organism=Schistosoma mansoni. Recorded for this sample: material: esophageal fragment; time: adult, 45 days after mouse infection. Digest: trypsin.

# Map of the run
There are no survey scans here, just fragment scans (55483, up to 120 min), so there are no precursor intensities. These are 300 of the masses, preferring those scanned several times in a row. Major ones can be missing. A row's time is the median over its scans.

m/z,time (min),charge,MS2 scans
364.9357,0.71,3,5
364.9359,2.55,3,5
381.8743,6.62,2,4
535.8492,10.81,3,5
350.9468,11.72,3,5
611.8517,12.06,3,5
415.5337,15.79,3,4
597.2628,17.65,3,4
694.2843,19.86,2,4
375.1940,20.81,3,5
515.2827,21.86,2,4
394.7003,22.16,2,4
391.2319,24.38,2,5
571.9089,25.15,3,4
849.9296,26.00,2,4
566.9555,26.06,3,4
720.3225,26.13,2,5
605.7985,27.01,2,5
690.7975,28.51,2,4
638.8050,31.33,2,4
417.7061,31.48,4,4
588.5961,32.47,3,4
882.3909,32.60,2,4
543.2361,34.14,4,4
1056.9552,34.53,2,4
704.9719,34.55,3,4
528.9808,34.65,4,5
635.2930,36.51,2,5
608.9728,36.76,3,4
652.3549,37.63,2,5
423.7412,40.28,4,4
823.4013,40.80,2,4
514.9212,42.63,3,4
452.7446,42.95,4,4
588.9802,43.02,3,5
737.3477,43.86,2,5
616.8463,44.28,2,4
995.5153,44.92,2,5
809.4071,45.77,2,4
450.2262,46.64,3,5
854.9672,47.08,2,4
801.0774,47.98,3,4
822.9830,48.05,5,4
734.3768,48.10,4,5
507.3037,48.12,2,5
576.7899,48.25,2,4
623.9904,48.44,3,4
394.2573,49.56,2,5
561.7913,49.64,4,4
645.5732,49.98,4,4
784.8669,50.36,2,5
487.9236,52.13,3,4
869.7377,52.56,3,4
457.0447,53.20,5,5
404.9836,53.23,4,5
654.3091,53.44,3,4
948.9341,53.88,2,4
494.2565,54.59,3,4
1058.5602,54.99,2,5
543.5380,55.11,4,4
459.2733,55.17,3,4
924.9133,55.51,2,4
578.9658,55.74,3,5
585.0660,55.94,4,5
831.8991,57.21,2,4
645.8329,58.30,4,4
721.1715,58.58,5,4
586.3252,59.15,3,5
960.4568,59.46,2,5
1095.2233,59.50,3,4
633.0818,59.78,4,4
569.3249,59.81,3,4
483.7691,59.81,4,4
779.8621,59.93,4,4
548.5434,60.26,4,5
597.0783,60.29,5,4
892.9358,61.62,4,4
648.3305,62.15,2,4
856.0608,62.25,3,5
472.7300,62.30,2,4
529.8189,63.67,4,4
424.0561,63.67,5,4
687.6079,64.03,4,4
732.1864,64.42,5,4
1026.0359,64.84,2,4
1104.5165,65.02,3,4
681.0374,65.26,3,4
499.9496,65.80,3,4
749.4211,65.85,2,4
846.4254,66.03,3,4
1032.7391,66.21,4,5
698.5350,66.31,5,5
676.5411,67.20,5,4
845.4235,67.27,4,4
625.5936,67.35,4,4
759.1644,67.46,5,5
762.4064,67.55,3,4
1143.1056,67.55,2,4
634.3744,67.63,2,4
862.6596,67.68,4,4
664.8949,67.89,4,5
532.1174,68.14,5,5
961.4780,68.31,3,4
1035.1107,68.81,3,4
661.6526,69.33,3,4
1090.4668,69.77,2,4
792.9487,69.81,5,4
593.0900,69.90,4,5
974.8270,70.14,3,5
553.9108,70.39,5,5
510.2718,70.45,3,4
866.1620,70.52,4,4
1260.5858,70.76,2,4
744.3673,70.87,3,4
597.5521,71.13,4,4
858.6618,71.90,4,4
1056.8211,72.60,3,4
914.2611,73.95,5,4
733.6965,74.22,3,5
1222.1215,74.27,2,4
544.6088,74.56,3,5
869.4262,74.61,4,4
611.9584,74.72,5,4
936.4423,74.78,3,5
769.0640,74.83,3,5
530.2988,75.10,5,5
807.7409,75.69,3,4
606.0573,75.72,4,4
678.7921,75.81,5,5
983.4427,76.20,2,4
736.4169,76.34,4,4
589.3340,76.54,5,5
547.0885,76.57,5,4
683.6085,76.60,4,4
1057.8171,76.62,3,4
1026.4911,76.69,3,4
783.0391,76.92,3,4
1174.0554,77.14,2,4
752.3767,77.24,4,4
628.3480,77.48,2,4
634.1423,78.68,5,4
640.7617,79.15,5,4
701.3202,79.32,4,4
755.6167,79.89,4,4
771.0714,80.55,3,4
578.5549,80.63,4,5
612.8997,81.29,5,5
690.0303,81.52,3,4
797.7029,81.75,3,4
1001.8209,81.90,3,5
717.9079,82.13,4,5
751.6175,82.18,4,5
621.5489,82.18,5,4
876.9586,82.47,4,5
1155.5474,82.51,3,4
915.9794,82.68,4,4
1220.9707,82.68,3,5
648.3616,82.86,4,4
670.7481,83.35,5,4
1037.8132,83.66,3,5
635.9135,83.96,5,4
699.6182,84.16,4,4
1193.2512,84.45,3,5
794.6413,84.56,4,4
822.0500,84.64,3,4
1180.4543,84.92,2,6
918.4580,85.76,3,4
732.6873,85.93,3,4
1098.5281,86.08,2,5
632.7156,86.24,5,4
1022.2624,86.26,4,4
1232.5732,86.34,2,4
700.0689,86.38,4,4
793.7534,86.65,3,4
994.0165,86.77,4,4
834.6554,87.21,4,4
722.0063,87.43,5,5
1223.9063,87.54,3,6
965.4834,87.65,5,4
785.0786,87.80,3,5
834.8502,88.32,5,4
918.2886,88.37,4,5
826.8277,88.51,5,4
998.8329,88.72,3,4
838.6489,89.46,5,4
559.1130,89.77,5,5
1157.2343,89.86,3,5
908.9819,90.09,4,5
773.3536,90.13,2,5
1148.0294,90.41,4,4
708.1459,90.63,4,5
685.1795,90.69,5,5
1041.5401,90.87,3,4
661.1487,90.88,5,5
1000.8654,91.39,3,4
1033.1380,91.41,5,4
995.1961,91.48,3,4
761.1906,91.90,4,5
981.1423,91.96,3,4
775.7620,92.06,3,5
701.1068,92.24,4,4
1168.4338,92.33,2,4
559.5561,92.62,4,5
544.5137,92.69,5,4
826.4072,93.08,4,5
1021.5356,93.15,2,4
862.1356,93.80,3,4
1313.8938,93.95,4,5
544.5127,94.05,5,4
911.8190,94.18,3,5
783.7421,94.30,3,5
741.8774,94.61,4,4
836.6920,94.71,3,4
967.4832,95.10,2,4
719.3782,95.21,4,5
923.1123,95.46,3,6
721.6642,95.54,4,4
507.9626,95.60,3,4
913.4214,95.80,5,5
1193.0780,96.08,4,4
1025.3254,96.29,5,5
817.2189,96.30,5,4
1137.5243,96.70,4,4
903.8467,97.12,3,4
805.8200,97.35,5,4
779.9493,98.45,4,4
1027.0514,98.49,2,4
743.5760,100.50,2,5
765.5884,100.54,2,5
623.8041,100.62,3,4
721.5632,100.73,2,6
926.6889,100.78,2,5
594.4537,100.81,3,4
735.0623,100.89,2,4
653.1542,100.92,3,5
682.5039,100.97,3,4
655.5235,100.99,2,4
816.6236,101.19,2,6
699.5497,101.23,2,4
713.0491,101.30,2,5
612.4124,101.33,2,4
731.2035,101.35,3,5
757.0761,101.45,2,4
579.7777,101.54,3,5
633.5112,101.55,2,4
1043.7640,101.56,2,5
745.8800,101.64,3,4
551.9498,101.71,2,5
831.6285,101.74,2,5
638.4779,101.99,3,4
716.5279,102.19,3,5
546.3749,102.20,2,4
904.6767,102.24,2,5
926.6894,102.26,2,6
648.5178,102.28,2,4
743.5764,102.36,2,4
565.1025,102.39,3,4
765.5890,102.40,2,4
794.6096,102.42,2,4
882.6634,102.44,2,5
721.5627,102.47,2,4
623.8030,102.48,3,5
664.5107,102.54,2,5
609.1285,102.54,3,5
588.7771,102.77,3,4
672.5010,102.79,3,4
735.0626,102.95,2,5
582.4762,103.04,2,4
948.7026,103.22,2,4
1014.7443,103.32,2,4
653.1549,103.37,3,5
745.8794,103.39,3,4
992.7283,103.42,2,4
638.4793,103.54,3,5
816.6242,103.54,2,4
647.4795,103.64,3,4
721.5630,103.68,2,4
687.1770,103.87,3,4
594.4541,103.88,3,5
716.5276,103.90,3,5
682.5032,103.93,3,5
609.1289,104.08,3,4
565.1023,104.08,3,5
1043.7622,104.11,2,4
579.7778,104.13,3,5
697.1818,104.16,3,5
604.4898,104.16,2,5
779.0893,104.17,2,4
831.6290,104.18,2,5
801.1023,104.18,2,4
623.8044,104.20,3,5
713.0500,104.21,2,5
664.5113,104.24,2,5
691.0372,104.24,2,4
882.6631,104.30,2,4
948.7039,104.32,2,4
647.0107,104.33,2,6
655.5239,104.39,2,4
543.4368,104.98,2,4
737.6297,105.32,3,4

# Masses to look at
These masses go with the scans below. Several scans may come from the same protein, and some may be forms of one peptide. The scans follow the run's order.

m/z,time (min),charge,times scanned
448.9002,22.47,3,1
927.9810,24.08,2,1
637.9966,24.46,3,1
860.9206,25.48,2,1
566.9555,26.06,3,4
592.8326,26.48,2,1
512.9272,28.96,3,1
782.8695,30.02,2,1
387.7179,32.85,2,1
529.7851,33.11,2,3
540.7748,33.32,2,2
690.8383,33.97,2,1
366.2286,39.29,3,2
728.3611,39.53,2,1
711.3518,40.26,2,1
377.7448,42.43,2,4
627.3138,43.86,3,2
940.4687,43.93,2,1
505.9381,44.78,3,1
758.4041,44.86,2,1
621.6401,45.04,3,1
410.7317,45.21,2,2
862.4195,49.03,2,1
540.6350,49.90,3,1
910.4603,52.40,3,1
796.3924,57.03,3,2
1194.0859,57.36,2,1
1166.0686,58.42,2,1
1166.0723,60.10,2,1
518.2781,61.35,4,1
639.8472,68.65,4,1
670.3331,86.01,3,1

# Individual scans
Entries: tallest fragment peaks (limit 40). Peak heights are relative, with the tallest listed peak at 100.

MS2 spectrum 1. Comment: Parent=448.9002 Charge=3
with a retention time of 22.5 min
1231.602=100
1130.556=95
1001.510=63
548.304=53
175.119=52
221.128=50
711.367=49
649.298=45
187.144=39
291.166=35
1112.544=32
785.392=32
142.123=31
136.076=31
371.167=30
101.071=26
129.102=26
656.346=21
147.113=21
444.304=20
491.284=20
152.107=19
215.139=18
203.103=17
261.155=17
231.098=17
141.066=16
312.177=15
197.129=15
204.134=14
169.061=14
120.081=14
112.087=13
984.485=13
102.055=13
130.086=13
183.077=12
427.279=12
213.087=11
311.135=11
Leading candidate: LTEAQENDLRR
Assignment confidence: 99%
From: Fructose-bisphosphate aldolase (P53442)
Fragment matches:
y10+: 1231.60
y9+: 1130.56
y8+: 1001.51
y1+: 175.12
a2+: 187.14
y9-H2O+: 1112.54
y6-NH3+: 785.39
imm. Q: 101.07
y5-NH3+: 656.35
y3+: 444.30
b2+: 215.14
TE-CO internal: 203.10
TE internal: 231.10
b2-H2O+: 197.13
imm. R-NH3: 112.09
y8-NH3+: 984.49
imm. E: 102.06
y3-NH3+: 427.28
TE-H2O internal: 213.09

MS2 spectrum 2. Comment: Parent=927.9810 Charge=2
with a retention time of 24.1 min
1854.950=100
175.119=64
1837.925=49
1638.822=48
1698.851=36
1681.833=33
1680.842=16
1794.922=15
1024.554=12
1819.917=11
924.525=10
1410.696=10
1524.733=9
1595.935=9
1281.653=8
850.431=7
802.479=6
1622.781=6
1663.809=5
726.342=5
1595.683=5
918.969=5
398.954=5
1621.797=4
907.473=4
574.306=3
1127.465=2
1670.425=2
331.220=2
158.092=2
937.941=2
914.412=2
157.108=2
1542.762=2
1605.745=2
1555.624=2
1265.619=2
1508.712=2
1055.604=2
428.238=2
Leading candidate: RLQQIGVENNEENRR
Assignment confidence: 90%
From: Fructose-bisphosphate aldolase (P53442)
Fragment matches:
p+: 1854.95
y1+: 175.12
y14+: 1698.85
y14-NH3+: 1681.83
b14+: 1680.84
b8+: 924.53
b12+: 1410.70
b13+: 1524.73
b11+: 1281.65
b14-NH3+: 1663.81
p-H2O++: 918.97
y4+: 574.31
y2+: 331.22
y1-NH3+: 158.09
y7-NH3+: 914.41
y1-H2O+: 157.11
y3-NH3+: 428.24

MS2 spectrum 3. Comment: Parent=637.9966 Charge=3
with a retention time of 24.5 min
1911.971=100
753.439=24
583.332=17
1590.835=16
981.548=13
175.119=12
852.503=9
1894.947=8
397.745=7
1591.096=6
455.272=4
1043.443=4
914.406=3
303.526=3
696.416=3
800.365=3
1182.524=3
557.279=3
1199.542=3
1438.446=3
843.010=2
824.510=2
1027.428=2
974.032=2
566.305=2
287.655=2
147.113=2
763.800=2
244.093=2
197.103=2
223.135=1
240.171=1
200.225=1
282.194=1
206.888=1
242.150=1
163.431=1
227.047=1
Leading candidate: (cam)-RLQQIGVENNEENRR
Assignment confidence: 75%
From: Fructose-bisphosphate aldolase (P53442), if the peptide is right
Fragment matches:
p+: 1911.97
b6+: 753.44
b4+: 583.33
b8+: 981.55
y1+: 175.12
b7+: 852.50
b3+: 455.27
y8-NH3+: 1043.44
y7-NH3+: 914.41
b5+: 696.42
y6-NH3+: 800.37
y4-NH3+: 557.28
y10-NH3+: 1199.54
a7+: 824.51
b4-NH3+: 566.31
y4++: 287.66
y3++: 223.14

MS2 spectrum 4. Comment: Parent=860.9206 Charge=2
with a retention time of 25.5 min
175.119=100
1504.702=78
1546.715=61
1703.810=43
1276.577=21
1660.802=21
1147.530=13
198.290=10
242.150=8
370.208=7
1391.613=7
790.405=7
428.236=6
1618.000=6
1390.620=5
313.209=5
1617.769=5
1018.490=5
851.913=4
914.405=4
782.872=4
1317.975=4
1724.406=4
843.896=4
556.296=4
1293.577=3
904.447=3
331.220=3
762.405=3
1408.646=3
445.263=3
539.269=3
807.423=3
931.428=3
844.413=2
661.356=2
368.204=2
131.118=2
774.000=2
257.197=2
Relative to scan 2, this peptide measures about 134.12 Da lighter. Recurring here: that scan's y1+ and y2+. Shifted by that mass: that scan's b8+ to 790.41 (b7+ here), b11+ to 1147.53 (b10+ here), b12+ to 1276.58 (b11+ here), b13+ to 1390.62 (b12+ here), b14+ to 1546.72 (b13+ here).
Leading candidate: LQQIGVENNEENRR with a sodium ion in place of a proton (+21.982 Da); the site is not settled
Assignment confidence: 90%
From: Fructose-bisphosphate aldolase (P53442)
Fragment matches:
y1+: 175.12
b13+: 1546.72
b11+: 1276.58
b10+: 1147.53
b2+: 242.15
b3+: 370.21
b12+ isotope: 1391.61
b7+: 790.41
y3-NH3+: 428.24
b12+: 1390.62
y2-H2O+: 313.21
b9+: 1018.49
p-H2O++: 851.91
y7-NH3+: 914.41
y4-H2O+: 556.30
b8+: 904.45
y2+: 331.22
y3+: 445.26
y7+: 931.43

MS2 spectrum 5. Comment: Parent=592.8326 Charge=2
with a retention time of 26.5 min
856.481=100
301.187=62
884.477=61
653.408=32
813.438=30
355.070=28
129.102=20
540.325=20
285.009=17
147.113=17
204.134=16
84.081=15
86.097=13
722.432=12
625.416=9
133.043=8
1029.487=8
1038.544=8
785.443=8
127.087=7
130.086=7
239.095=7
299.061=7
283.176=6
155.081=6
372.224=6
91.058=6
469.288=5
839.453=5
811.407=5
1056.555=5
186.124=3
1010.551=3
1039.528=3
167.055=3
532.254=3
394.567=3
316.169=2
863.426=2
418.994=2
Leading candidate: RIAQAIC(cam)APGK
Assignment confidence: 99%
From: Fructose-bisphosphate aldolase (P53442)
Fragment matches:
a8+: 856.48
y3+: 301.19
b8+: 884.48
b6+: 653.41
b7+: 813.44
y1-H2O+: 129.10
b5+: 540.33
y1+: 147.11
y2+: 204.13
imm. K-NH3: 84.08
imm. L/I: 86.10
a6+: 625.42
imm. C(cam): 133.04
b10+: 1038.54
a7+: 785.44
PG-CO internal: 127.09
y1-NH3+: 130.09
y3-H2O+: 283.18
PG internal: 155.08
y4+: 372.22
b4+: 469.29
y2-H2O+: 186.12
a10+: 1010.55
y5+: 532.25

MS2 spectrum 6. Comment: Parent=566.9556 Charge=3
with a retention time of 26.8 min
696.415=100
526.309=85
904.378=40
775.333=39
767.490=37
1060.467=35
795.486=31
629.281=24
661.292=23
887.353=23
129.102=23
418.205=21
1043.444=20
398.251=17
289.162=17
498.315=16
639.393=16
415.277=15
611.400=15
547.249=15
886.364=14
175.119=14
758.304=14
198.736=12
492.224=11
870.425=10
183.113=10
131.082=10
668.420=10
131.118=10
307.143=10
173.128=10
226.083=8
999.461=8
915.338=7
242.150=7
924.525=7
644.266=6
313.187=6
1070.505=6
Against scan 2, this peptide measures about 156.10 Da lighter. Shared peaks include that scan's b8+ and y1+. Moved by the same mass: scan 2's y4+ to 418.21 (y3+ here).
Leading candidate: RLQQIGVENNEENR
Assignment confidence: 99%
From: Fructose-bisphosphate aldolase (P53442)
Fragment matches:
b6+: 696.42
b4+: 526.31
y7+: 904.38
y6+: 775.33
a7+: 767.49
y9+: 1060.47
b7+: 795.49
y5+: 661.29
y7-NH3+: 887.35
y3+: 418.21
y9-NH3+: 1043.44
b3+: 398.25
y2+: 289.16
a4+: 498.32
b5+: 639.39
a5+: 611.40
y4+: 547.25
y7-H2O+: 886.36
y1+: 175.12
y6-NH3+: 758.30
a6+: 668.42
LQ internal: 242.15
b8+: 924.53
y5-NH3+: 644.27

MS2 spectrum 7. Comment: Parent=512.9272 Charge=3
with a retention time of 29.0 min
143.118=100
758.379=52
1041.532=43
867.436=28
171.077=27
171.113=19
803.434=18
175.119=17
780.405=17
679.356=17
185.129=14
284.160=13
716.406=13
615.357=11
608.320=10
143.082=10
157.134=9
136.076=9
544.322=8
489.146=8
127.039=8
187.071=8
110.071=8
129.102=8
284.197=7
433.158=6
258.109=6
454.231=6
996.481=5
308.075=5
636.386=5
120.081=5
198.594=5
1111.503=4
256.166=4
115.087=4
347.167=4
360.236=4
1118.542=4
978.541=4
Leading candidate: GILAADESTATM(ox)GKR
Assignment confidence: 99%
From: Fructose-bisphosphate aldolase (P53442)
Fragment matches:
a2+: 143.12
y8+: 867.44
b2+: 171.11
y8-CH4SO+: 803.43
y1+: 175.12
y7+: 780.41
y6+: 679.36
LA internal: 185.13
y7-CH4SO+: 716.41
y6-CH4SO+: 615.36
y5+: 608.32
AA internal: 143.08
LA-CO internal: 157.13
y5-CH4SO+: 544.32
AD internal: 187.07
b3+: 284.20
DEST internal: 433.16
AAD internal: 258.11
y9+: 996.48
y10+: 1111.50
LAA internal: 256.17
AA-CO internal: 115.09
y3+: 360.24
y11-CH4SO+: 1118.54

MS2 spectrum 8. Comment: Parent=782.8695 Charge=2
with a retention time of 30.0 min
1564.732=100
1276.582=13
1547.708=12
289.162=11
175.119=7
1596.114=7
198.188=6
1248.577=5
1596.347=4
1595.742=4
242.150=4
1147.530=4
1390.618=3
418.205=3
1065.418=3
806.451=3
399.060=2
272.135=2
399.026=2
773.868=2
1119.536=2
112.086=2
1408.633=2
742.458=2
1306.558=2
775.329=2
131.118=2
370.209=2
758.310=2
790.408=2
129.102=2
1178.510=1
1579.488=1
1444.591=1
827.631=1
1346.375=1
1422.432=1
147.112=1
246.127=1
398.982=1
Compared with scan 4, the neutral mass is about 156.10 Da lighter. Shared peaks include scan 4's b2+, b3+, b7+, b10+, b11+, b12+ and y1+. Moved by the same mass: scan 4's y3+ to 289.16 (y2+ here), y7+ to 775.33 (y6+ here).
Leading candidate: LQQIGVENNEENR with a sodium ion in place of a proton (+21.982 Da); the site is not settled
Assignment confidence: 90%
From: Fructose-bisphosphate aldolase (P53442)
Fragment matches:
p+: 1564.73
b11+: 1276.58
y2+: 289.16
y1+: 175.12
a11+: 1248.58
b2+: 242.15
b10+: 1147.53
b12+: 1390.62
y3+: 418.21
y9-NH3+: 1065.42
y2-NH3+: 272.14
p-H2O++: 773.87
a10+: 1119.54
imm. R-NH3: 112.09
y11-NH3+: 1306.56
y6+: 775.33
b3+: 370.21
y6-NH3+: 758.31
b7+: 790.41
y10-NH3+: 1178.51

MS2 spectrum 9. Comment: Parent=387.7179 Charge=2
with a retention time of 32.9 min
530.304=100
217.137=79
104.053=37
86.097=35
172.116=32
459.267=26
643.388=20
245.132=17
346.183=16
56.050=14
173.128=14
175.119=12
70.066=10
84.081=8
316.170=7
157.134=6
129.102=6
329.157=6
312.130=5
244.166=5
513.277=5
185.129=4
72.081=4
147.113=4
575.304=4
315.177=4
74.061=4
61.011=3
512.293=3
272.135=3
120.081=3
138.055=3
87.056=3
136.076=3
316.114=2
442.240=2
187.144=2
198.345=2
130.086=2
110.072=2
Leading candidate: MLALGNR
Assignment confidence: 99%
From: Putative p30 dbc protein (G4VSY1)
Fragment matches:
y5+: 530.30
a2+: 217.14
imm. M: 104.05
imm. L/I: 86.10
y4+: 459.27
y6+: 643.39
b2+: 245.13
y3+: 346.18
y1+: 175.12
b3+: 316.17
LA-CO internal: 157.13
y3-NH3+: 329.16
y5-NH3+: 513.28
LA internal: 185.13
y2-NH3+: 272.14
imm. N: 87.06
y4-NH3+: 442.24

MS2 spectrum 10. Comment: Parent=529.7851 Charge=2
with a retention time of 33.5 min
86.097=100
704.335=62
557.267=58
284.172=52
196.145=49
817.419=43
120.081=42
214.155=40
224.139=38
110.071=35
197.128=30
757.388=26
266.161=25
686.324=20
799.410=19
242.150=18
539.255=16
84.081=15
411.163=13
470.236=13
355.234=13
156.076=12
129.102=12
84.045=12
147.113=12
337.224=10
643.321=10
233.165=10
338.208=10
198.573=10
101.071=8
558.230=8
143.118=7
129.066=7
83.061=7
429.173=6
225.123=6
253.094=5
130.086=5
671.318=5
Leading candidate: QLLFSADHK
Assignment confidence: 99%
From: Fructose-bisphosphate aldolase (P53442)
Fragment matches:
imm. L/I: 86.10
y6+: 704.34
y5+: 557.27
y2+: 284.17
y7+: 817.42
imm. F: 120.08
a2+: 214.16
b2-H2O+: 224.14
imm. H: 110.07
b7-H2O+: 757.39
y2-H2O+: 266.16
y6-H2O+: 686.32
y7-H2O+: 799.41
b2+: 242.15
y5-H2O+: 539.26
imm. K-NH3: 84.08
SADH internal: 411.16
y4+: 470.24
b3+: 355.23
y1-H2O+: 129.10
imm. Q-NH3: 84.05
y1+: 147.11
b3-H2O+: 337.22
b3-NH3+: 338.21
a1+: 101.07
b2-NH3+: 225.12
DH internal: 253.09
y1-NH3+: 130.09

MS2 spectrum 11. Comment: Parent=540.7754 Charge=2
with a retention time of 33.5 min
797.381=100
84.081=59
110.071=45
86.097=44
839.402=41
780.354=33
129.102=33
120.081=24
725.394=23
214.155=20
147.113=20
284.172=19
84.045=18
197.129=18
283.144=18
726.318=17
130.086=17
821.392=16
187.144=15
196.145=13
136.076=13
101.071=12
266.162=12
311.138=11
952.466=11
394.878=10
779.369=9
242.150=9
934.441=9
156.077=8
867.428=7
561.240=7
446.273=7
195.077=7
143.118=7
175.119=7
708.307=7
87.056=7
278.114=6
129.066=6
Compared with scan 10, this peptide measures about 21.98 Da heavier. Recurring here: scan 10's b2+, y1+ and y2+. Shifted by that mass: that scan's y6+ to 726.32, y7+ to 839.40.
Leading candidate: QLLFSADHK with a sodium ion in place of a proton (+21.982 Da); the site is not settled
Assignment confidence: 90%
From: Fructose-bisphosphate aldolase (P53442)
Fragment matches:
b7+: 797.38
imm. K-NH3: 84.08
imm. H: 110.07
imm. L/I: 86.10
y7+: 839.40
b7-NH3+: 780.35
y1-H2O+: 129.10
imm. F: 120.08
a2+: 214.16
y1+: 147.11
y2+: 284.17
imm. Q-NH3: 84.05
y6+: 726.32
y1-NH3+: 130.09
y7-H2O+: 821.39
a1+: 101.07
y2-H2O+: 266.16
b7-H2O+: 779.37
b2+: 242.15
b8+: 934.44
y5-H2O+: 561.24
y6-H2O+: 708.31

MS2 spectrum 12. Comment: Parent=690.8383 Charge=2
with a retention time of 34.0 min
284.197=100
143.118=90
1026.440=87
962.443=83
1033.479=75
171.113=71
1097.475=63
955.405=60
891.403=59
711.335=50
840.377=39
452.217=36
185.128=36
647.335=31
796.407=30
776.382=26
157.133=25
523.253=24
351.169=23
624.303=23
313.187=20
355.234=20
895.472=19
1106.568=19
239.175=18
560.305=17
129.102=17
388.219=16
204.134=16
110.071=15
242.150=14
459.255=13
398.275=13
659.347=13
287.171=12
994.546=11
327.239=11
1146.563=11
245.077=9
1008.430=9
Relative to scan 7, this peptide measures about 156.10 Da lighter. Shared peaks include that scan's b2+ and b3+. Moved by the same mass: scan 7's y3+ to 204.13 (y2+ here), y5+ to 452.22 (y4+ here), y6+ to 523.25 (y5+ here), y7+ to 624.30 (y6+ here), y8+ to 711.34 (y7+ here).
Leading candidate: GILAADESTATM(ox)GK
Assignment confidence: 99%
From: Fructose-bisphosphate aldolase (P53442)
Fragment matches:
b3+: 284.20
a2+: 143.12
y10+: 1026.44
y10-CH4SO+: 962.44
y11-CH4SO+: 1033.48
b2+: 171.11
y11+: 1097.48
y9+: 955.41
y9-CH4SO+: 891.40
y7+: 711.34
y8+: 840.38
y4+: 452.22
LA internal: 185.13
y7-CH4SO+: 647.34
y8-CH4SO+: 776.38
LA-CO internal: 157.13
y5+: 523.25
y3+: 351.17
y6+: 624.30
b4+: 355.23
y6-CH4SO+: 560.31
y1-H2O+: 129.10
y4-CH4SO+: 388.22
y2+: 204.13
y5-CH4SO+: 459.26
y3-CH4SO+: 287.17
a4+: 327.24
y12-CH4SO+: 1146.56
DE internal: 245.08
y10-H2O+: 1008.43

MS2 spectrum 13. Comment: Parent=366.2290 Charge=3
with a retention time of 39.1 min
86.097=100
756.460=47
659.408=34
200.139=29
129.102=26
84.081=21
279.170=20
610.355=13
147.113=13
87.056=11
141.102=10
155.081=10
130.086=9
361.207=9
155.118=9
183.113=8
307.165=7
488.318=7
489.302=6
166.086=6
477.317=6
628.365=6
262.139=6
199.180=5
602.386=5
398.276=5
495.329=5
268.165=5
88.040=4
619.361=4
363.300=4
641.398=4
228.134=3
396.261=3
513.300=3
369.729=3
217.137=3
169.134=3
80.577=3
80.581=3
Leading candidate: NIIPGIKVDK
Assignment confidence: 99%
From: Fructose-bisphosphate aldolase (P53442)
Fragment matches:
imm. L/I: 86.10
y7+: 756.46
y6+: 659.41
a2+: 200.14
y1-H2O+: 129.10
imm. K-NH3: 84.08
PGIKVD internal: 610.36
y1+: 147.11
a1+: 87.06
PG internal: 155.08
y1-NH3+: 130.09
y3+: 361.21
y4+: 489.30
y2+: 262.14
y5+: 602.39
GIKV internal: 398.28
PGIKV internal: 495.33
IPG internal: 268.17
imm. D: 88.04
y6-H2O+: 641.40
b2+: 228.13
PGIK internal: 396.26
y7-H2O++: 369.73

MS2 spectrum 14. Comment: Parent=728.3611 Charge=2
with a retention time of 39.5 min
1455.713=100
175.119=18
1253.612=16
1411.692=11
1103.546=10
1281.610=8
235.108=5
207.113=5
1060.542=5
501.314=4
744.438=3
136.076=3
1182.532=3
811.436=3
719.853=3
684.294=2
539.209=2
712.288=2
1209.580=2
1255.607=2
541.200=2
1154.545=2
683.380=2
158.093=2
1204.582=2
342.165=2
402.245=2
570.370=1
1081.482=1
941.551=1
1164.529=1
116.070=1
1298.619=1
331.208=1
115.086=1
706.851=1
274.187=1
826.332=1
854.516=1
Leading candidate: AYTPQENALATVR with a sodium ion in place of a proton (+21.982 Da); the site is not settled
Assignment confidence: 90%
From: Fructose-bisphosphate aldolase (P53442)
Fragment matches:
p+: 1455.71
y1+: 175.12
a12+: 1253.61
y10-NH3+: 1103.55
b12+: 1281.61
b2+: 235.11
a2+: 207.11
y7+: 744.44
imm. Y: 136.08
b11+: 1182.53
p-NH3++: 719.85
a6+: 684.29
b6+: 712.29
a11+: 1154.55
y1-NH3+: 158.09
y11-NH3+: 1204.58
b10+: 1081.48
b11-H2O+: 1164.53
y2+: 274.19
b7+: 826.33

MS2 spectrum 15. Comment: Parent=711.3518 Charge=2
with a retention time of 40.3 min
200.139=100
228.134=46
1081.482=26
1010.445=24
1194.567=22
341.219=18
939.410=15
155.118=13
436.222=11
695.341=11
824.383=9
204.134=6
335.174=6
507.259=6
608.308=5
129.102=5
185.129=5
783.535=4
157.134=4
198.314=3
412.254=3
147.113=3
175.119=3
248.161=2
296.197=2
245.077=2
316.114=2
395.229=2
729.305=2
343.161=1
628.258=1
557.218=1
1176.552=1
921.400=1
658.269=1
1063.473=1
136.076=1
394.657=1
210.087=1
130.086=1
Leading candidate: (cam)-GILAADESTATMGK
Assignment confidence: 55%
From: Fructose-bisphosphate aldolase (P53442), if the peptide is right
Fragment matches:
a2+: 200.14
b2+: 228.13
y11+: 1081.48
y10+: 1010.45
y12+: 1194.57
b3+: 341.22
y9+: 939.41
y4+: 436.22
y7+: 695.34
y8+: 824.38
y2+: 204.13
y3+: 335.17
y5+: 507.26
y6+: 608.31
y1-H2O+: 129.10
LA internal: 185.13
LA-CO internal: 157.13
b4+: 412.25
y1+: 147.11
DE internal: 245.08
ADE internal: 316.11
y12-H2O+: 1176.55
y9-H2O+: 921.40
y11-H2O+: 1063.47
y1-NH3+: 130.09

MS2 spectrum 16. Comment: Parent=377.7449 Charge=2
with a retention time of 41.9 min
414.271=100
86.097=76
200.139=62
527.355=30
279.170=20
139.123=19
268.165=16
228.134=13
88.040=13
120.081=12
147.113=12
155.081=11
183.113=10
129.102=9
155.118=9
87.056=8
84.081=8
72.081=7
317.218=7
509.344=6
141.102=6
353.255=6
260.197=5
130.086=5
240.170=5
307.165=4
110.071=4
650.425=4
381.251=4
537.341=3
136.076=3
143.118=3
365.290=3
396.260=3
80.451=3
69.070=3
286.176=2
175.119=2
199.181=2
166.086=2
Against scan 13, the neutral mass is about 342.19 Da lighter. Shared peaks include that scan's b2+ and y1+. Moved by the same mass: that scan's y5+ to 260.20 (y2+ here), y6+ to 317.22 (y3+ here), y7+ to 414.27 (y4+ here).
Leading candidate: NIIPGIK
Assignment confidence: 99%
From: Fructose-bisphosphate aldolase (P53442)
Fragment matches:
y4+: 414.27
imm. L/I: 86.10
a2+: 200.14
y5+: 527.36
IPG internal: 268.17
b2+: 228.13
y1+: 147.11
PG internal: 155.08
y1-H2O+: 129.10
a1+: 87.06
imm. K-NH3: 84.08
y3+: 317.22
y2+: 260.20
y1-NH3+: 130.09
IIPG internal: 381.25
y4-H2O+: 396.26

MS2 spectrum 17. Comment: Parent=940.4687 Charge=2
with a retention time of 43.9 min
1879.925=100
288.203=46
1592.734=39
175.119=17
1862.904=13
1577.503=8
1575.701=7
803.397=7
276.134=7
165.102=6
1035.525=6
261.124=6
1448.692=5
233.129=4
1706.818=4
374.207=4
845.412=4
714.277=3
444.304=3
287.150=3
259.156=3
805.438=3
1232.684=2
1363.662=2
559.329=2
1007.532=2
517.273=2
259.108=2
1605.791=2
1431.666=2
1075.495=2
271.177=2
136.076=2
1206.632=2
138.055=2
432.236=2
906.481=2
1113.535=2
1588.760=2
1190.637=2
Leading candidate: RFQPYLTEAQENDLR
Assignment confidence: 99%
From: Fructose-bisphosphate aldolase (P53442)
Fragment matches:
p+: 1879.93
y2+: 288.20
b13+: 1592.73
y1+: 175.12
b13-NH3+: 1575.70
FQ internal: 276.13
b8+: 1035.53
PY internal: 261.12
y12+: 1448.69
PY-CO internal: 233.13
y14-NH3+: 1706.82
PYL internal: 374.21
y7+: 845.41
b2-NH3+: 287.15
b6+: 805.44
b11+: 1363.66
a8+: 1007.53
y4+: 517.27
y12-NH3+: 1431.67
y9+: 1075.50
y2-NH3+: 271.18
imm. Y: 136.08
b3+: 432.24
b7+: 906.48

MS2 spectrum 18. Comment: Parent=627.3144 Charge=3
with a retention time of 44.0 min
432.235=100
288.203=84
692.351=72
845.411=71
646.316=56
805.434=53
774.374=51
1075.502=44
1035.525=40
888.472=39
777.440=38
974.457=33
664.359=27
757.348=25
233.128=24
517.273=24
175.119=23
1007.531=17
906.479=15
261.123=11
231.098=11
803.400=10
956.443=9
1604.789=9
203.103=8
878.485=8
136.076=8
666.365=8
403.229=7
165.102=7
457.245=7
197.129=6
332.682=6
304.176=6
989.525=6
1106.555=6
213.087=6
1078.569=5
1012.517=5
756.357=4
The same neutral mass as scan 17, in a different charge state and at about the same time. Shared peaks include scan 17's b6+, b7+, b8+, y1+, y2+, y4+, y7+ and y9+.
Leading candidate: RFQPYLTEAQENDLR
Assignment confidence: 99%
From: Fructose-bisphosphate aldolase (P53442)
Fragment matches:
b3+: 432.24
y2+: 288.20
b5+: 692.35
y7+: 845.41
y5+: 646.32
b6+: 805.43
y6+: 774.37
y9+: 1075.50
b8+: 1035.53
b7-H2O+: 888.47
a6+: 777.44
y8+: 974.46
a5+: 664.36
y6-NH3+: 757.35
PY-CO internal: 233.13
y4+: 517.27
y1+: 175.12
a8+: 1007.53
b7+: 906.48
PY internal: 261.12
TE internal: 231.10
y8-H2O+: 956.44
TE-CO internal: 203.10
a7+: 878.49
imm. Y: 136.08
y3+: 403.23
b2+: 304.18
b9+: 1106.56
TE-H2O internal: 213.09
a9+: 1078.57
y6-H2O+: 756.36

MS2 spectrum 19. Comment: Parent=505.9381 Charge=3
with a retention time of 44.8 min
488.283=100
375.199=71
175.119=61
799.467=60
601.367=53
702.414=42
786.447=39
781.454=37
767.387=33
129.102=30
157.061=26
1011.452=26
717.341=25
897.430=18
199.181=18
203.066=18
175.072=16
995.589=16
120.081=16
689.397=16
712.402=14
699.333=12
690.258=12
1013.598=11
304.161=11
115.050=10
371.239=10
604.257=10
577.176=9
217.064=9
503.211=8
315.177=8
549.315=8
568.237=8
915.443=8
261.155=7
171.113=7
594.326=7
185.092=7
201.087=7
Leading candidate: SDDGKTLPTLLAER
Assignment confidence: 99%
From: Fructose-bisphosphate aldolase (P53442)
Fragment matches:
y4+: 488.28
y3+: 375.20
y1+: 175.12
y7+: 799.47
y5+: 601.37
y6+: 702.41
y7-H2O+: 781.45
b7+: 717.34
b9-H2O+: 897.43
b2+: 203.07
a2+: 175.07
y9-H2O+: 995.59
b7-H2O+: 699.33
y9+: 1013.60
y2+: 304.16
b6+: 604.26
b5+: 503.21
b9+: 915.44
AE internal: 201.09

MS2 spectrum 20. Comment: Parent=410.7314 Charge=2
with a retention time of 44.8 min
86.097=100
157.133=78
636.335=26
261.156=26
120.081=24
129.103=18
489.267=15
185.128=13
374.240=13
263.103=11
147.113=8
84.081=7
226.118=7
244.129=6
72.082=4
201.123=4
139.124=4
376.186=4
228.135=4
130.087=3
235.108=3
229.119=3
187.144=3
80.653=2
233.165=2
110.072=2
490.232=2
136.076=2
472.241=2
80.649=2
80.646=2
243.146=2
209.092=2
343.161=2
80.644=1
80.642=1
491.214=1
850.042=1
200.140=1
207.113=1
Leading candidate: ALFDINK
Assignment confidence: 99%
From: Putative p30 dbc protein (G4VSY1)
Fragment matches:
imm. L/I: 86.10
a2+: 157.13
y5+: 636.34
y2+: 261.16
imm. F: 120.08
y1-H2O+: 129.10
y4+: 489.27
b2+: 185.13
y3+: 374.24
FD internal: 263.10
y1+: 147.11
imm. K-NH3: 84.08
y2-NH3+: 244.13
DI-CO internal: 201.12
LFD internal: 376.19
IN internal: 228.14
y1-NH3+: 130.09
FD-CO internal: 235.11
DI internal: 229.12
FDIN internal: 490.23
y4-NH3+: 472.24
y2-H2O+: 243.15
DIN internal: 343.16
IN-CO internal: 200.14

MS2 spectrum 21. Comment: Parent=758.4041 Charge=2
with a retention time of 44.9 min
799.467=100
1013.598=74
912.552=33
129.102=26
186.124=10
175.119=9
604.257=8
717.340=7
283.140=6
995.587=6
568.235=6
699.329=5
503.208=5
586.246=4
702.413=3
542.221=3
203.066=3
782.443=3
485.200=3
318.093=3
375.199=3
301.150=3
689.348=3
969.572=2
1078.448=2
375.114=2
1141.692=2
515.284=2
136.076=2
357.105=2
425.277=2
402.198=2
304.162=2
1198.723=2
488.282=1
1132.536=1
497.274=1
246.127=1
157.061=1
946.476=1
The same neutral mass as scan 19, at another charge and at about the same time. Shared peaks include that scan's b7+, y1+, y2+, y3+, y4+, y6+, y7+ and y9+.
Leading candidate: SDDGKTLPTLLAER
Assignment confidence: 99%
From: Fructose-bisphosphate aldolase (P53442)
Fragment matches:
y7+: 799.47
y9+: 1013.60
y8+: 912.55
GK internal: 186.12
y1+: 175.12
b6+: 604.26
b7+: 717.34
y9-H2O+: 995.59
b7-H2O+: 699.33
b5+: 503.21
b6-H2O+: 586.25
y6+: 702.41
b2+: 203.07
y7-NH3+: 782.44
b5-H2O+: 485.20
b3+: 318.09
y3+: 375.20
DGK internal: 301.15
a7+: 689.35
b4+: 375.11
y10+: 1141.69
b4-H2O+: 357.11
LPTL internal: 425.28
DGKT internal: 402.20
y2+: 304.16
y11+: 1198.72
y4+: 488.28

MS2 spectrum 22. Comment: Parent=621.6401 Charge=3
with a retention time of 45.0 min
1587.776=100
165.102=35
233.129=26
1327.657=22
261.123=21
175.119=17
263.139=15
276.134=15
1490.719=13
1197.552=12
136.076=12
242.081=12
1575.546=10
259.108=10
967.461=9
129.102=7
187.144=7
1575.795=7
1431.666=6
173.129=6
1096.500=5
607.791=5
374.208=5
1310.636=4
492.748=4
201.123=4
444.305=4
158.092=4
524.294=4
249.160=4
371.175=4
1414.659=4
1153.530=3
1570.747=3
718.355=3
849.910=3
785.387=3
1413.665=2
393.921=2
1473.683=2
Leading candidate: FQPYLTEAQEN(-nh3)DLRR
Assignment confidence: 50%
Other possibilities: FQPYLTEAQ(-nh3)ENDLRR - 20%
The fragments leave the site open.
From: Fructose-bisphosphate aldolase (P53442), if the peptide is right
Fragment matches for the first candidate:
y13+: 1587.78
PY-CO internal: 233.13
y11+: 1327.66
PY internal: 261.12
y1+: 175.12
b2+: 276.13
y12+: 1490.72
y10-NH3+: 1197.55
imm. Y: 136.08
b2-NH3+: 259.11
y8-NH3+: 967.46
y9-NH3+: 1096.50
y10++: 607.79
PYL internal: 374.21
y11-NH3+: 1310.64
y8++: 492.75
y3+: 444.31
y1-NH3+: 158.09
y13-NH3+: 1570.75
y14-NH3++: 849.91
y6+: 785.39
y12-NH3+: 1473.68

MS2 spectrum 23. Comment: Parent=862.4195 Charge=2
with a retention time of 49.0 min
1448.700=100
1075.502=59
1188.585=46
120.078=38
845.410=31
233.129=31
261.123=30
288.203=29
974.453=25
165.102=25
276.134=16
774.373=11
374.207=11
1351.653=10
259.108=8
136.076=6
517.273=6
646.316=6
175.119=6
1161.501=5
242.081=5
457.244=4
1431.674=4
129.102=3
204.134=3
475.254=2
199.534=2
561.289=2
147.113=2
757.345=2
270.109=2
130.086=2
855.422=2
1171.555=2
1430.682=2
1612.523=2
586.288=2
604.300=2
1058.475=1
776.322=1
Relative to scan 18, this peptide measures about 156.10 Da lighter. Recurring here: scan 18's y1+, y2+, y4+, y5+, y6+, y7+, y8+ and y9+. Shifted by that mass: that scan's b3+ to 276.13 (b2+ here).
Leading candidate: FQPYLTEAQENDLR
Assignment confidence: 99%
From: Fructose-bisphosphate aldolase (P53442)
Fragment matches:
y12+: 1448.70
y9+: 1075.50
y10+: 1188.59
y7+: 845.41
PY-CO internal: 233.13
PY internal: 261.12
y2+: 288.20
y8+: 974.45
b2+: 276.13
y6+: 774.37
PYL internal: 374.21
y11+: 1351.65
b2-NH3+: 259.11
imm. Y: 136.08
y4+: 517.27
y5+: 646.32
y1+: 175.12
y12-NH3+: 1431.67
PYLT internal: 475.25
y6-NH3+: 757.35
y10-NH3+: 1171.56
y12-H2O+: 1430.68
y10-NH3++: 586.29
PYLTE internal: 604.30
y9-NH3+: 1058.48

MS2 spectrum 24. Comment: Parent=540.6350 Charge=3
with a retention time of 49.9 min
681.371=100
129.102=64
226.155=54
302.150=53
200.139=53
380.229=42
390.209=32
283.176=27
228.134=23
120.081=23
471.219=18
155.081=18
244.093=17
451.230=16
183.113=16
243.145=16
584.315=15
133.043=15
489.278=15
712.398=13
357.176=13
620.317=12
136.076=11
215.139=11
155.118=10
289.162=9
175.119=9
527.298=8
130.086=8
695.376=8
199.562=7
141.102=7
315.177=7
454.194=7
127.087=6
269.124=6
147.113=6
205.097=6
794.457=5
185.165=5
Leading candidate: NLNEINKIPGPKPW
Assignment confidence: 99%
From: Fructose-bisphosphate aldolase (P53442)
Fragment matches:
y6+: 681.37
y2+: 302.15
a2+: 200.14
PGPK internal: 380.23
GPK internal: 283.18
b2+: 228.13
b4+: 471.22
LNE internal: 357.18
y4+: 527.30
b4-NH3+: 454.19
y1+: 205.10
y7+: 794.46

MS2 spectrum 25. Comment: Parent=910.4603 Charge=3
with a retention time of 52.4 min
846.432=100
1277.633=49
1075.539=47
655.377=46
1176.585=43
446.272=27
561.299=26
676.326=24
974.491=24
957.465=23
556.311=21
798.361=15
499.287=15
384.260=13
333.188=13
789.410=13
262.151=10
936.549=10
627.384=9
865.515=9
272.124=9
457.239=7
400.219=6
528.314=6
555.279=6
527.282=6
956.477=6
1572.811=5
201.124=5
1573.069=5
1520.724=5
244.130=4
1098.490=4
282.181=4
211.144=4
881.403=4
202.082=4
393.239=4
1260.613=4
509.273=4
Leading candidate: (cam)-VDKGVVPLAGTDNETTTQGLDDLASR
Assignment confidence: 75%
From: Fructose-bisphosphate aldolase (P53442), if the peptide is right
Fragment matches:
y8+: 846.43
y12+: 1277.63
y10+: 1075.54
b6+: 655.38
y11+: 1176.59
y4+: 446.27
y5+: 561.30
y6+: 676.33
y9+: 974.49
y9-NH3+: 957.47
b5+: 556.31
KGVV internal: 384.26
y3+: 333.19
y7+: 789.41
y2+: 262.15
b9+: 936.55
a6+: 627.38
b8+: 865.52
b2+: 272.12
b4+: 457.24
b3+: 400.22
a5+: 528.31
PLAGTD internal: 555.28
y9-H2O+: 956.48
y14+: 1520.72
a2+: 244.13
PLA internal: 282.18
PL internal: 211.14
y12-NH3+: 1260.61

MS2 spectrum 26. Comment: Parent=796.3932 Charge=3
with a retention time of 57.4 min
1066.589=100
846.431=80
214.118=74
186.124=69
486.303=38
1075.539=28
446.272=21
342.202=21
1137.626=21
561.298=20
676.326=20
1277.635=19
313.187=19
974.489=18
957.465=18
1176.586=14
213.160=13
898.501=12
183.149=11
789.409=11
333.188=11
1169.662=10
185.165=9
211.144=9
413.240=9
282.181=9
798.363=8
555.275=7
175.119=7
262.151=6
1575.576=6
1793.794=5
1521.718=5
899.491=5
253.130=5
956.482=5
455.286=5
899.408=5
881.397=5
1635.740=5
Leading candidate: (cam)-GVVPLAGTDNETTTQGLDDLASR
Assignment confidence: 70%
From: Fructose-bisphosphate aldolase (P53442), if the peptide is right
Fragment matches:
y8+: 846.43
b2+: 214.12
a2+: 186.12
y10+: 1075.54
y4+: 446.27
y5+: 561.30
y6+: 676.33
y12+: 1277.64
b3+: 313.19
y9+: 974.49
y9-NH3+: 957.47
y11+: 1176.59
PL-CO internal: 183.15
y7+: 789.41
y3+: 333.19
PL internal: 211.14
PLA internal: 282.18
PLAGTD internal: 555.28
y1+: 175.12
y2+: 262.15
y9-H2O+: 956.48
y15+: 1635.74

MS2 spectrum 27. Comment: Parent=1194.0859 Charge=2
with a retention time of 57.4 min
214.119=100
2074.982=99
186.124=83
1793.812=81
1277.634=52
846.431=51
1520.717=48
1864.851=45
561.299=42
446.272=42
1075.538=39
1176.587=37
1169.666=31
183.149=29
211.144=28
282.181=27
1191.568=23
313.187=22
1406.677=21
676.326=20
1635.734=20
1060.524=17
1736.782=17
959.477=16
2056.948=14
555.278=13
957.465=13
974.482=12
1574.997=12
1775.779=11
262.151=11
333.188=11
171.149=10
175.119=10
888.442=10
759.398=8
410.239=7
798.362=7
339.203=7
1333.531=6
Leading candidate: (cam)-GVVPLAGTDNETTTQGLDDLASR
Assignment confidence: 65%
From: Fructose-bisphosphate aldolase (P53442), if the peptide is right
Fragment matches:
b2+: 214.12
y20+: 2074.98
a2+: 186.12
y17+: 1793.81
y12+: 1277.63
y8+: 846.43
y14+: 1520.72
y18+: 1864.85
y5+: 561.30
y4+: 446.27
y10+: 1075.54
y11+: 1176.59
PL-CO internal: 183.15
PL internal: 211.14
PLA internal: 282.18
b3+: 313.19
y13+: 1406.68
y6+: 676.33
y15+: 1635.73
y16+: 1736.78
PLAGTD internal: 555.28
y9-NH3+: 957.47
y9+: 974.48
y2+: 262.15
y3+: 333.19
y1+: 175.12
b4+: 410.24
PLAG internal: 339.20

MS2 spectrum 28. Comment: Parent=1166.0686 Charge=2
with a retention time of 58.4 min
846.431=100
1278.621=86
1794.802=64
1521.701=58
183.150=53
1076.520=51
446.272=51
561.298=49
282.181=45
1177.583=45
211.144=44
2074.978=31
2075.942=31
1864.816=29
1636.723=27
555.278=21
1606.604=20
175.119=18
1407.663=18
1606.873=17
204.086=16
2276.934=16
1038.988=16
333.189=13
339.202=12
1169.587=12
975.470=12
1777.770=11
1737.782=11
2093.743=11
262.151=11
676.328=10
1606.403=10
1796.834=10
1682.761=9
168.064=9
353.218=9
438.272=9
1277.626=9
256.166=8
Leading candidate: GVVPLAGTDNETTTQ(deam)GLDDLASR
Assignment confidence: 99%
From: Fructose-bisphosphate aldolase (P53442)
Fragment matches:
y8+: 846.43
y12+: 1278.62
y17+: 1794.80
y14+: 1521.70
PL-CO internal: 183.15
y10+: 1076.52
y4+: 446.27
y5+: 561.30
PLA internal: 282.18
y11+: 1177.58
PL internal: 211.14
y15+: 1636.72
PLAGTD internal: 555.28
y1+: 175.12
y13+: 1407.66
y3+: 333.19
PLAG internal: 339.20
y9+: 975.47
y17-NH3+: 1777.77
y16+: 1737.78
y2+: 262.15
y6+: 676.33
b4+: 353.22
b3+: 256.17

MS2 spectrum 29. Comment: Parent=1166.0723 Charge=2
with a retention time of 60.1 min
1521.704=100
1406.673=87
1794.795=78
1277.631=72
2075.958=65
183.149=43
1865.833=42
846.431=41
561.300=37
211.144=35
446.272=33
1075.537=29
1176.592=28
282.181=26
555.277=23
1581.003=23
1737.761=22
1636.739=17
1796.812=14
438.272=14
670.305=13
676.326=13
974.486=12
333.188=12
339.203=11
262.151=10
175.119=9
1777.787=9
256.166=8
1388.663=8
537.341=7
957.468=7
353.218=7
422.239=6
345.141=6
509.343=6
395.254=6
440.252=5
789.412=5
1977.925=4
Same precursor as scan 28, but 2 min later. A modification may sit on another residue here, which would move the fragments between the two sites. Recurring here: scan 28's y3+, y4+, y5+, y6+, y8+, y14+, y15+ and y17+.
Leading candidate: GVVPLAGTDN(deam)ETTTQGLDDLASR
Assignment confidence: 99%
From: Fructose-bisphosphate aldolase (P53442)
Fragment matches:
y14+: 1521.70
y13+: 1406.67
y17+: 1794.80
y12+: 1277.63
y20+: 2075.96
PL-CO internal: 183.15
y18+: 1865.83
y8+: 846.43
y5+: 561.30
PL internal: 211.14
y4+: 446.27
y10+: 1075.54
y11+: 1176.59
PLA internal: 282.18
PLAGTD internal: 555.28
y15+: 1636.74
y6+: 676.33
y9+: 974.49
y3+: 333.19
PLAG internal: 339.20
y2+: 262.15
y1+: 175.12
y17-NH3+: 1777.79
b3+: 256.17
y13-H2O+: 1388.66
b6+: 537.34
y9-NH3+: 957.47
b4+: 353.22
AGTD internal: 345.14
a6+: 509.34
PLAGT internal: 440.25
y7+: 789.41

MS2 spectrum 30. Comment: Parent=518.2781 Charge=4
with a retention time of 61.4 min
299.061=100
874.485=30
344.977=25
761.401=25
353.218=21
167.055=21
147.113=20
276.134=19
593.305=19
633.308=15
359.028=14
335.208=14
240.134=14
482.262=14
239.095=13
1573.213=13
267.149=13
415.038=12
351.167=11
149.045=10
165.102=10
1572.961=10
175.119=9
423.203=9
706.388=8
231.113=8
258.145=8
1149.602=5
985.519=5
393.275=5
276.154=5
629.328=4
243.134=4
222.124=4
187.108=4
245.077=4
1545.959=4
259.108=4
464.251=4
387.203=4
Leading candidate: QKLEFQFFQIKDELEK
Assignment confidence: 90%
From: Putative p30 dbc protein (G4VSY1)
Fragment matches:
y7+: 874.49
y6+: 761.40
b3-NH3+: 353.22
y1+: 147.11
y5+: 633.31
b2-NH3+: 240.13
b4-NH3+: 482.26
FQF internal: 423.20
y2-H2O+: 258.15
y9+: 1149.60
y8-NH3+: 985.52
y2+: 276.15
b5-NH3+: 629.33

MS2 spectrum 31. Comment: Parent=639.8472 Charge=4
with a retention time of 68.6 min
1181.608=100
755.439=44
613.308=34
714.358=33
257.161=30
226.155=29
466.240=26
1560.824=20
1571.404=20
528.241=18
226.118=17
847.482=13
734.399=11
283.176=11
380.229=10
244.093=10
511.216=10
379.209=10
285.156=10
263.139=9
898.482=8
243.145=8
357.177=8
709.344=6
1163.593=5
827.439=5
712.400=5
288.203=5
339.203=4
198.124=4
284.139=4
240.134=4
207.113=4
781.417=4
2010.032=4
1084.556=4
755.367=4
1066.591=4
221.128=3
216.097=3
Leading candidate: (cam)-NLNEINKIPGPKPWALTFSFGR
Assignment confidence: 70%
From: Fructose-bisphosphate aldolase (P53442), if the peptide is right
Fragment matches:
y10+: 1181.61
y5+: 613.31
y6+: 714.36
a2+: 257.16
PK internal: 226.16
y4+: 466.24
y14+: 1560.82
b4+: 528.24
GPK internal: 283.18
PGPK internal: 380.23
NE internal: 244.09
b4-NH3+: 511.22
y3+: 379.21
b2+: 285.16
y8+: 898.48
NK internal: 243.15
LNE internal: 357.18
y10-H2O+: 1163.59
y7+: 827.44
PW internal: 284.14
y9+: 1084.56
b6+: 755.37
NE-CO internal: 216.10

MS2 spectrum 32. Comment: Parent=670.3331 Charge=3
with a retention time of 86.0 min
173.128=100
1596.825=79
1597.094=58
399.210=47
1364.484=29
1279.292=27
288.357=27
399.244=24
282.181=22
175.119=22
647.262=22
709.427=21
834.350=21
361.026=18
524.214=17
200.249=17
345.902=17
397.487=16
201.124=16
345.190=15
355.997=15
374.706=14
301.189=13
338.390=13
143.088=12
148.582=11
Leading candidate: TVNPALLFAFTYFDM(ox)SR
Assignment confidence: 90%
From: Putative p30 dbc protein (G4VSY1)
Fragment matches:
a2+: 173.13
PAL internal: 282.18
y1+: 175.12
b7+: 709.43
y6+: 834.35
y4+: 524.21
b2+: 201.12
y3-CH4SO+: 345.19

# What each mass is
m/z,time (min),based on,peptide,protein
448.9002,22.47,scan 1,LTEAQENDLRR,Fructose-bisphosphate aldolase (P53442)
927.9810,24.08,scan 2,RLQQIGVENNEENRR,Fructose-bisphosphate aldolase (P53442)
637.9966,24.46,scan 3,(cam)-RLQQIGVENNEENRR (uncertain),"Fructose-bisphosphate aldolase (P53442), if the peptide is right"
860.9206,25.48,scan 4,LQQIGVENNEENRR with a sodium ion in place of a proton (+21.982 Da); the site is not settled,Fructose-bisphosphate aldolase (P53442)
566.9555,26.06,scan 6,RLQQIGVENNEENR,Fructose-bisphosphate aldolase (P53442)
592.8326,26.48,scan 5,RIAQAIC(cam)APGK,Fructose-bisphosphate aldolase (P53442)
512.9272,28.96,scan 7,GILAADESTATM(ox)GKR,Fructose-bisphosphate aldolase (P53442)
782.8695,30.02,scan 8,LQQIGVENNEENR with a sodium ion in place of a proton (+21.982 Da); the site is not settled,Fructose-bisphosphate aldolase (P53442)
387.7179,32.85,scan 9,MLALGNR,Putative p30 dbc protein (G4VSY1)
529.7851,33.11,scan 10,QLLFSADHK,Fructose-bisphosphate aldolase (P53442)
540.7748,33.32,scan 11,QLLFSADHK with a sodium ion in place of a proton (+21.982 Da) (unlocalised),Fructose-bisphosphate aldolase (P53442)
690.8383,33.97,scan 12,GILAADESTATM(ox)GK,Fructose-bisphosphate aldolase (P53442)
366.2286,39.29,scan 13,NIIPGIKVDK,Fructose-bisphosphate aldolase (P53442)
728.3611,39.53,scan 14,AYTPQENALATVR with a sodium ion in place of a proton (+21.982 Da); the site is not settled,Fructose-bisphosphate aldolase (P53442)
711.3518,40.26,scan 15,(cam)-GILAADESTATMGK (uncertain),"Fructose-bisphosphate aldolase (P53442), if the peptide is right"
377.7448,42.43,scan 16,NIIPGIK,Fructose-bisphosphate aldolase (P53442)
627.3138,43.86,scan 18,RFQPYLTEAQENDLR,Fructose-bisphosphate aldolase (P53442)
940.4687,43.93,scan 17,RFQPYLTEAQENDLR,Fructose-bisphosphate aldolase (P53442)
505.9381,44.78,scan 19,SDDGKTLPTLLAER,Fructose-bisphosphate aldolase (P53442)
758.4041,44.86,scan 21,SDDGKTLPTLLAER,Fructose-bisphosphate aldolase (P53442)
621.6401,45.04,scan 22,FQPYLTEAQEN(-nh3)DLRR (uncertain),"Fructose-bisphosphate aldolase (P53442), if the peptide is right"
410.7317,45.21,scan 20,ALFDINK,Putative p30 dbc protein (G4VSY1)
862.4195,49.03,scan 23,FQPYLTEAQENDLR,Fructose-bisphosphate aldolase (P53442)
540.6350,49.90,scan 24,NLNEINKIPGPKPW,Fructose-bisphosphate aldolase (P53442)
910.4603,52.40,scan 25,(cam)-VDKGVVPLAGTDNETTTQGLDDLASR (uncertain),"Fructose-bisphosphate aldolase (P53442), if the peptide is right"
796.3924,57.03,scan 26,(cam)-GVVPLAGTDNETTTQGLDDLASR (uncertain),"Fructose-bisphosphate aldolase (P53442), if the peptide is right"
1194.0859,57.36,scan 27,(cam)-GVVPLAGTDNETTTQGLDDLASR (uncertain),"Fructose-bisphosphate aldolase (P53442), if the peptide is right"
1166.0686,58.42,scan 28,GVVPLAGTDNETTTQ(deam)GLDDLASR,Fructose-bisphosphate aldolase (P53442)
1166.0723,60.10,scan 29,GVVPLAGTDN(deam)ETTTQGLDDLASR,Fructose-bisphosphate aldolase (P53442)
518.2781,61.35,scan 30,QKLEFQFFQIKDELEK,Putative p30 dbc protein (G4VSY1)
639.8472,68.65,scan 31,(cam)-NLNEINKIPGPKPWALTFSFGR (uncertain),"Fructose-bisphosphate aldolase (P53442), if the peptide is right"
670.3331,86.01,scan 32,TVNPALLFAFTYFDM(ox)SR,Putative p30 dbc protein (G4VSY1)

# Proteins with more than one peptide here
- Scans 1, 2, 4, 5, 6, 7, 8, 10, 11, 12, 13, 14, 16, 17, 18, 19, 21, 23, 24, 28 and 29: 17 peptides of Fructose-bisphosphate aldolase (P53442). These scans cover residues 3-57, 61-69, 88-134, 243-255 and 283-296 of its 363 residues. Scans 3, 15, 22, 25, 26, 27 and 31 may belong here too.
- Scans 9, 20, 30 and 32: 4 peptides of Putative p30 dbc protein (G4VSY1). These scans cover residues 617-633, 706-712, 748-763 and 820-826 of its 880 residues.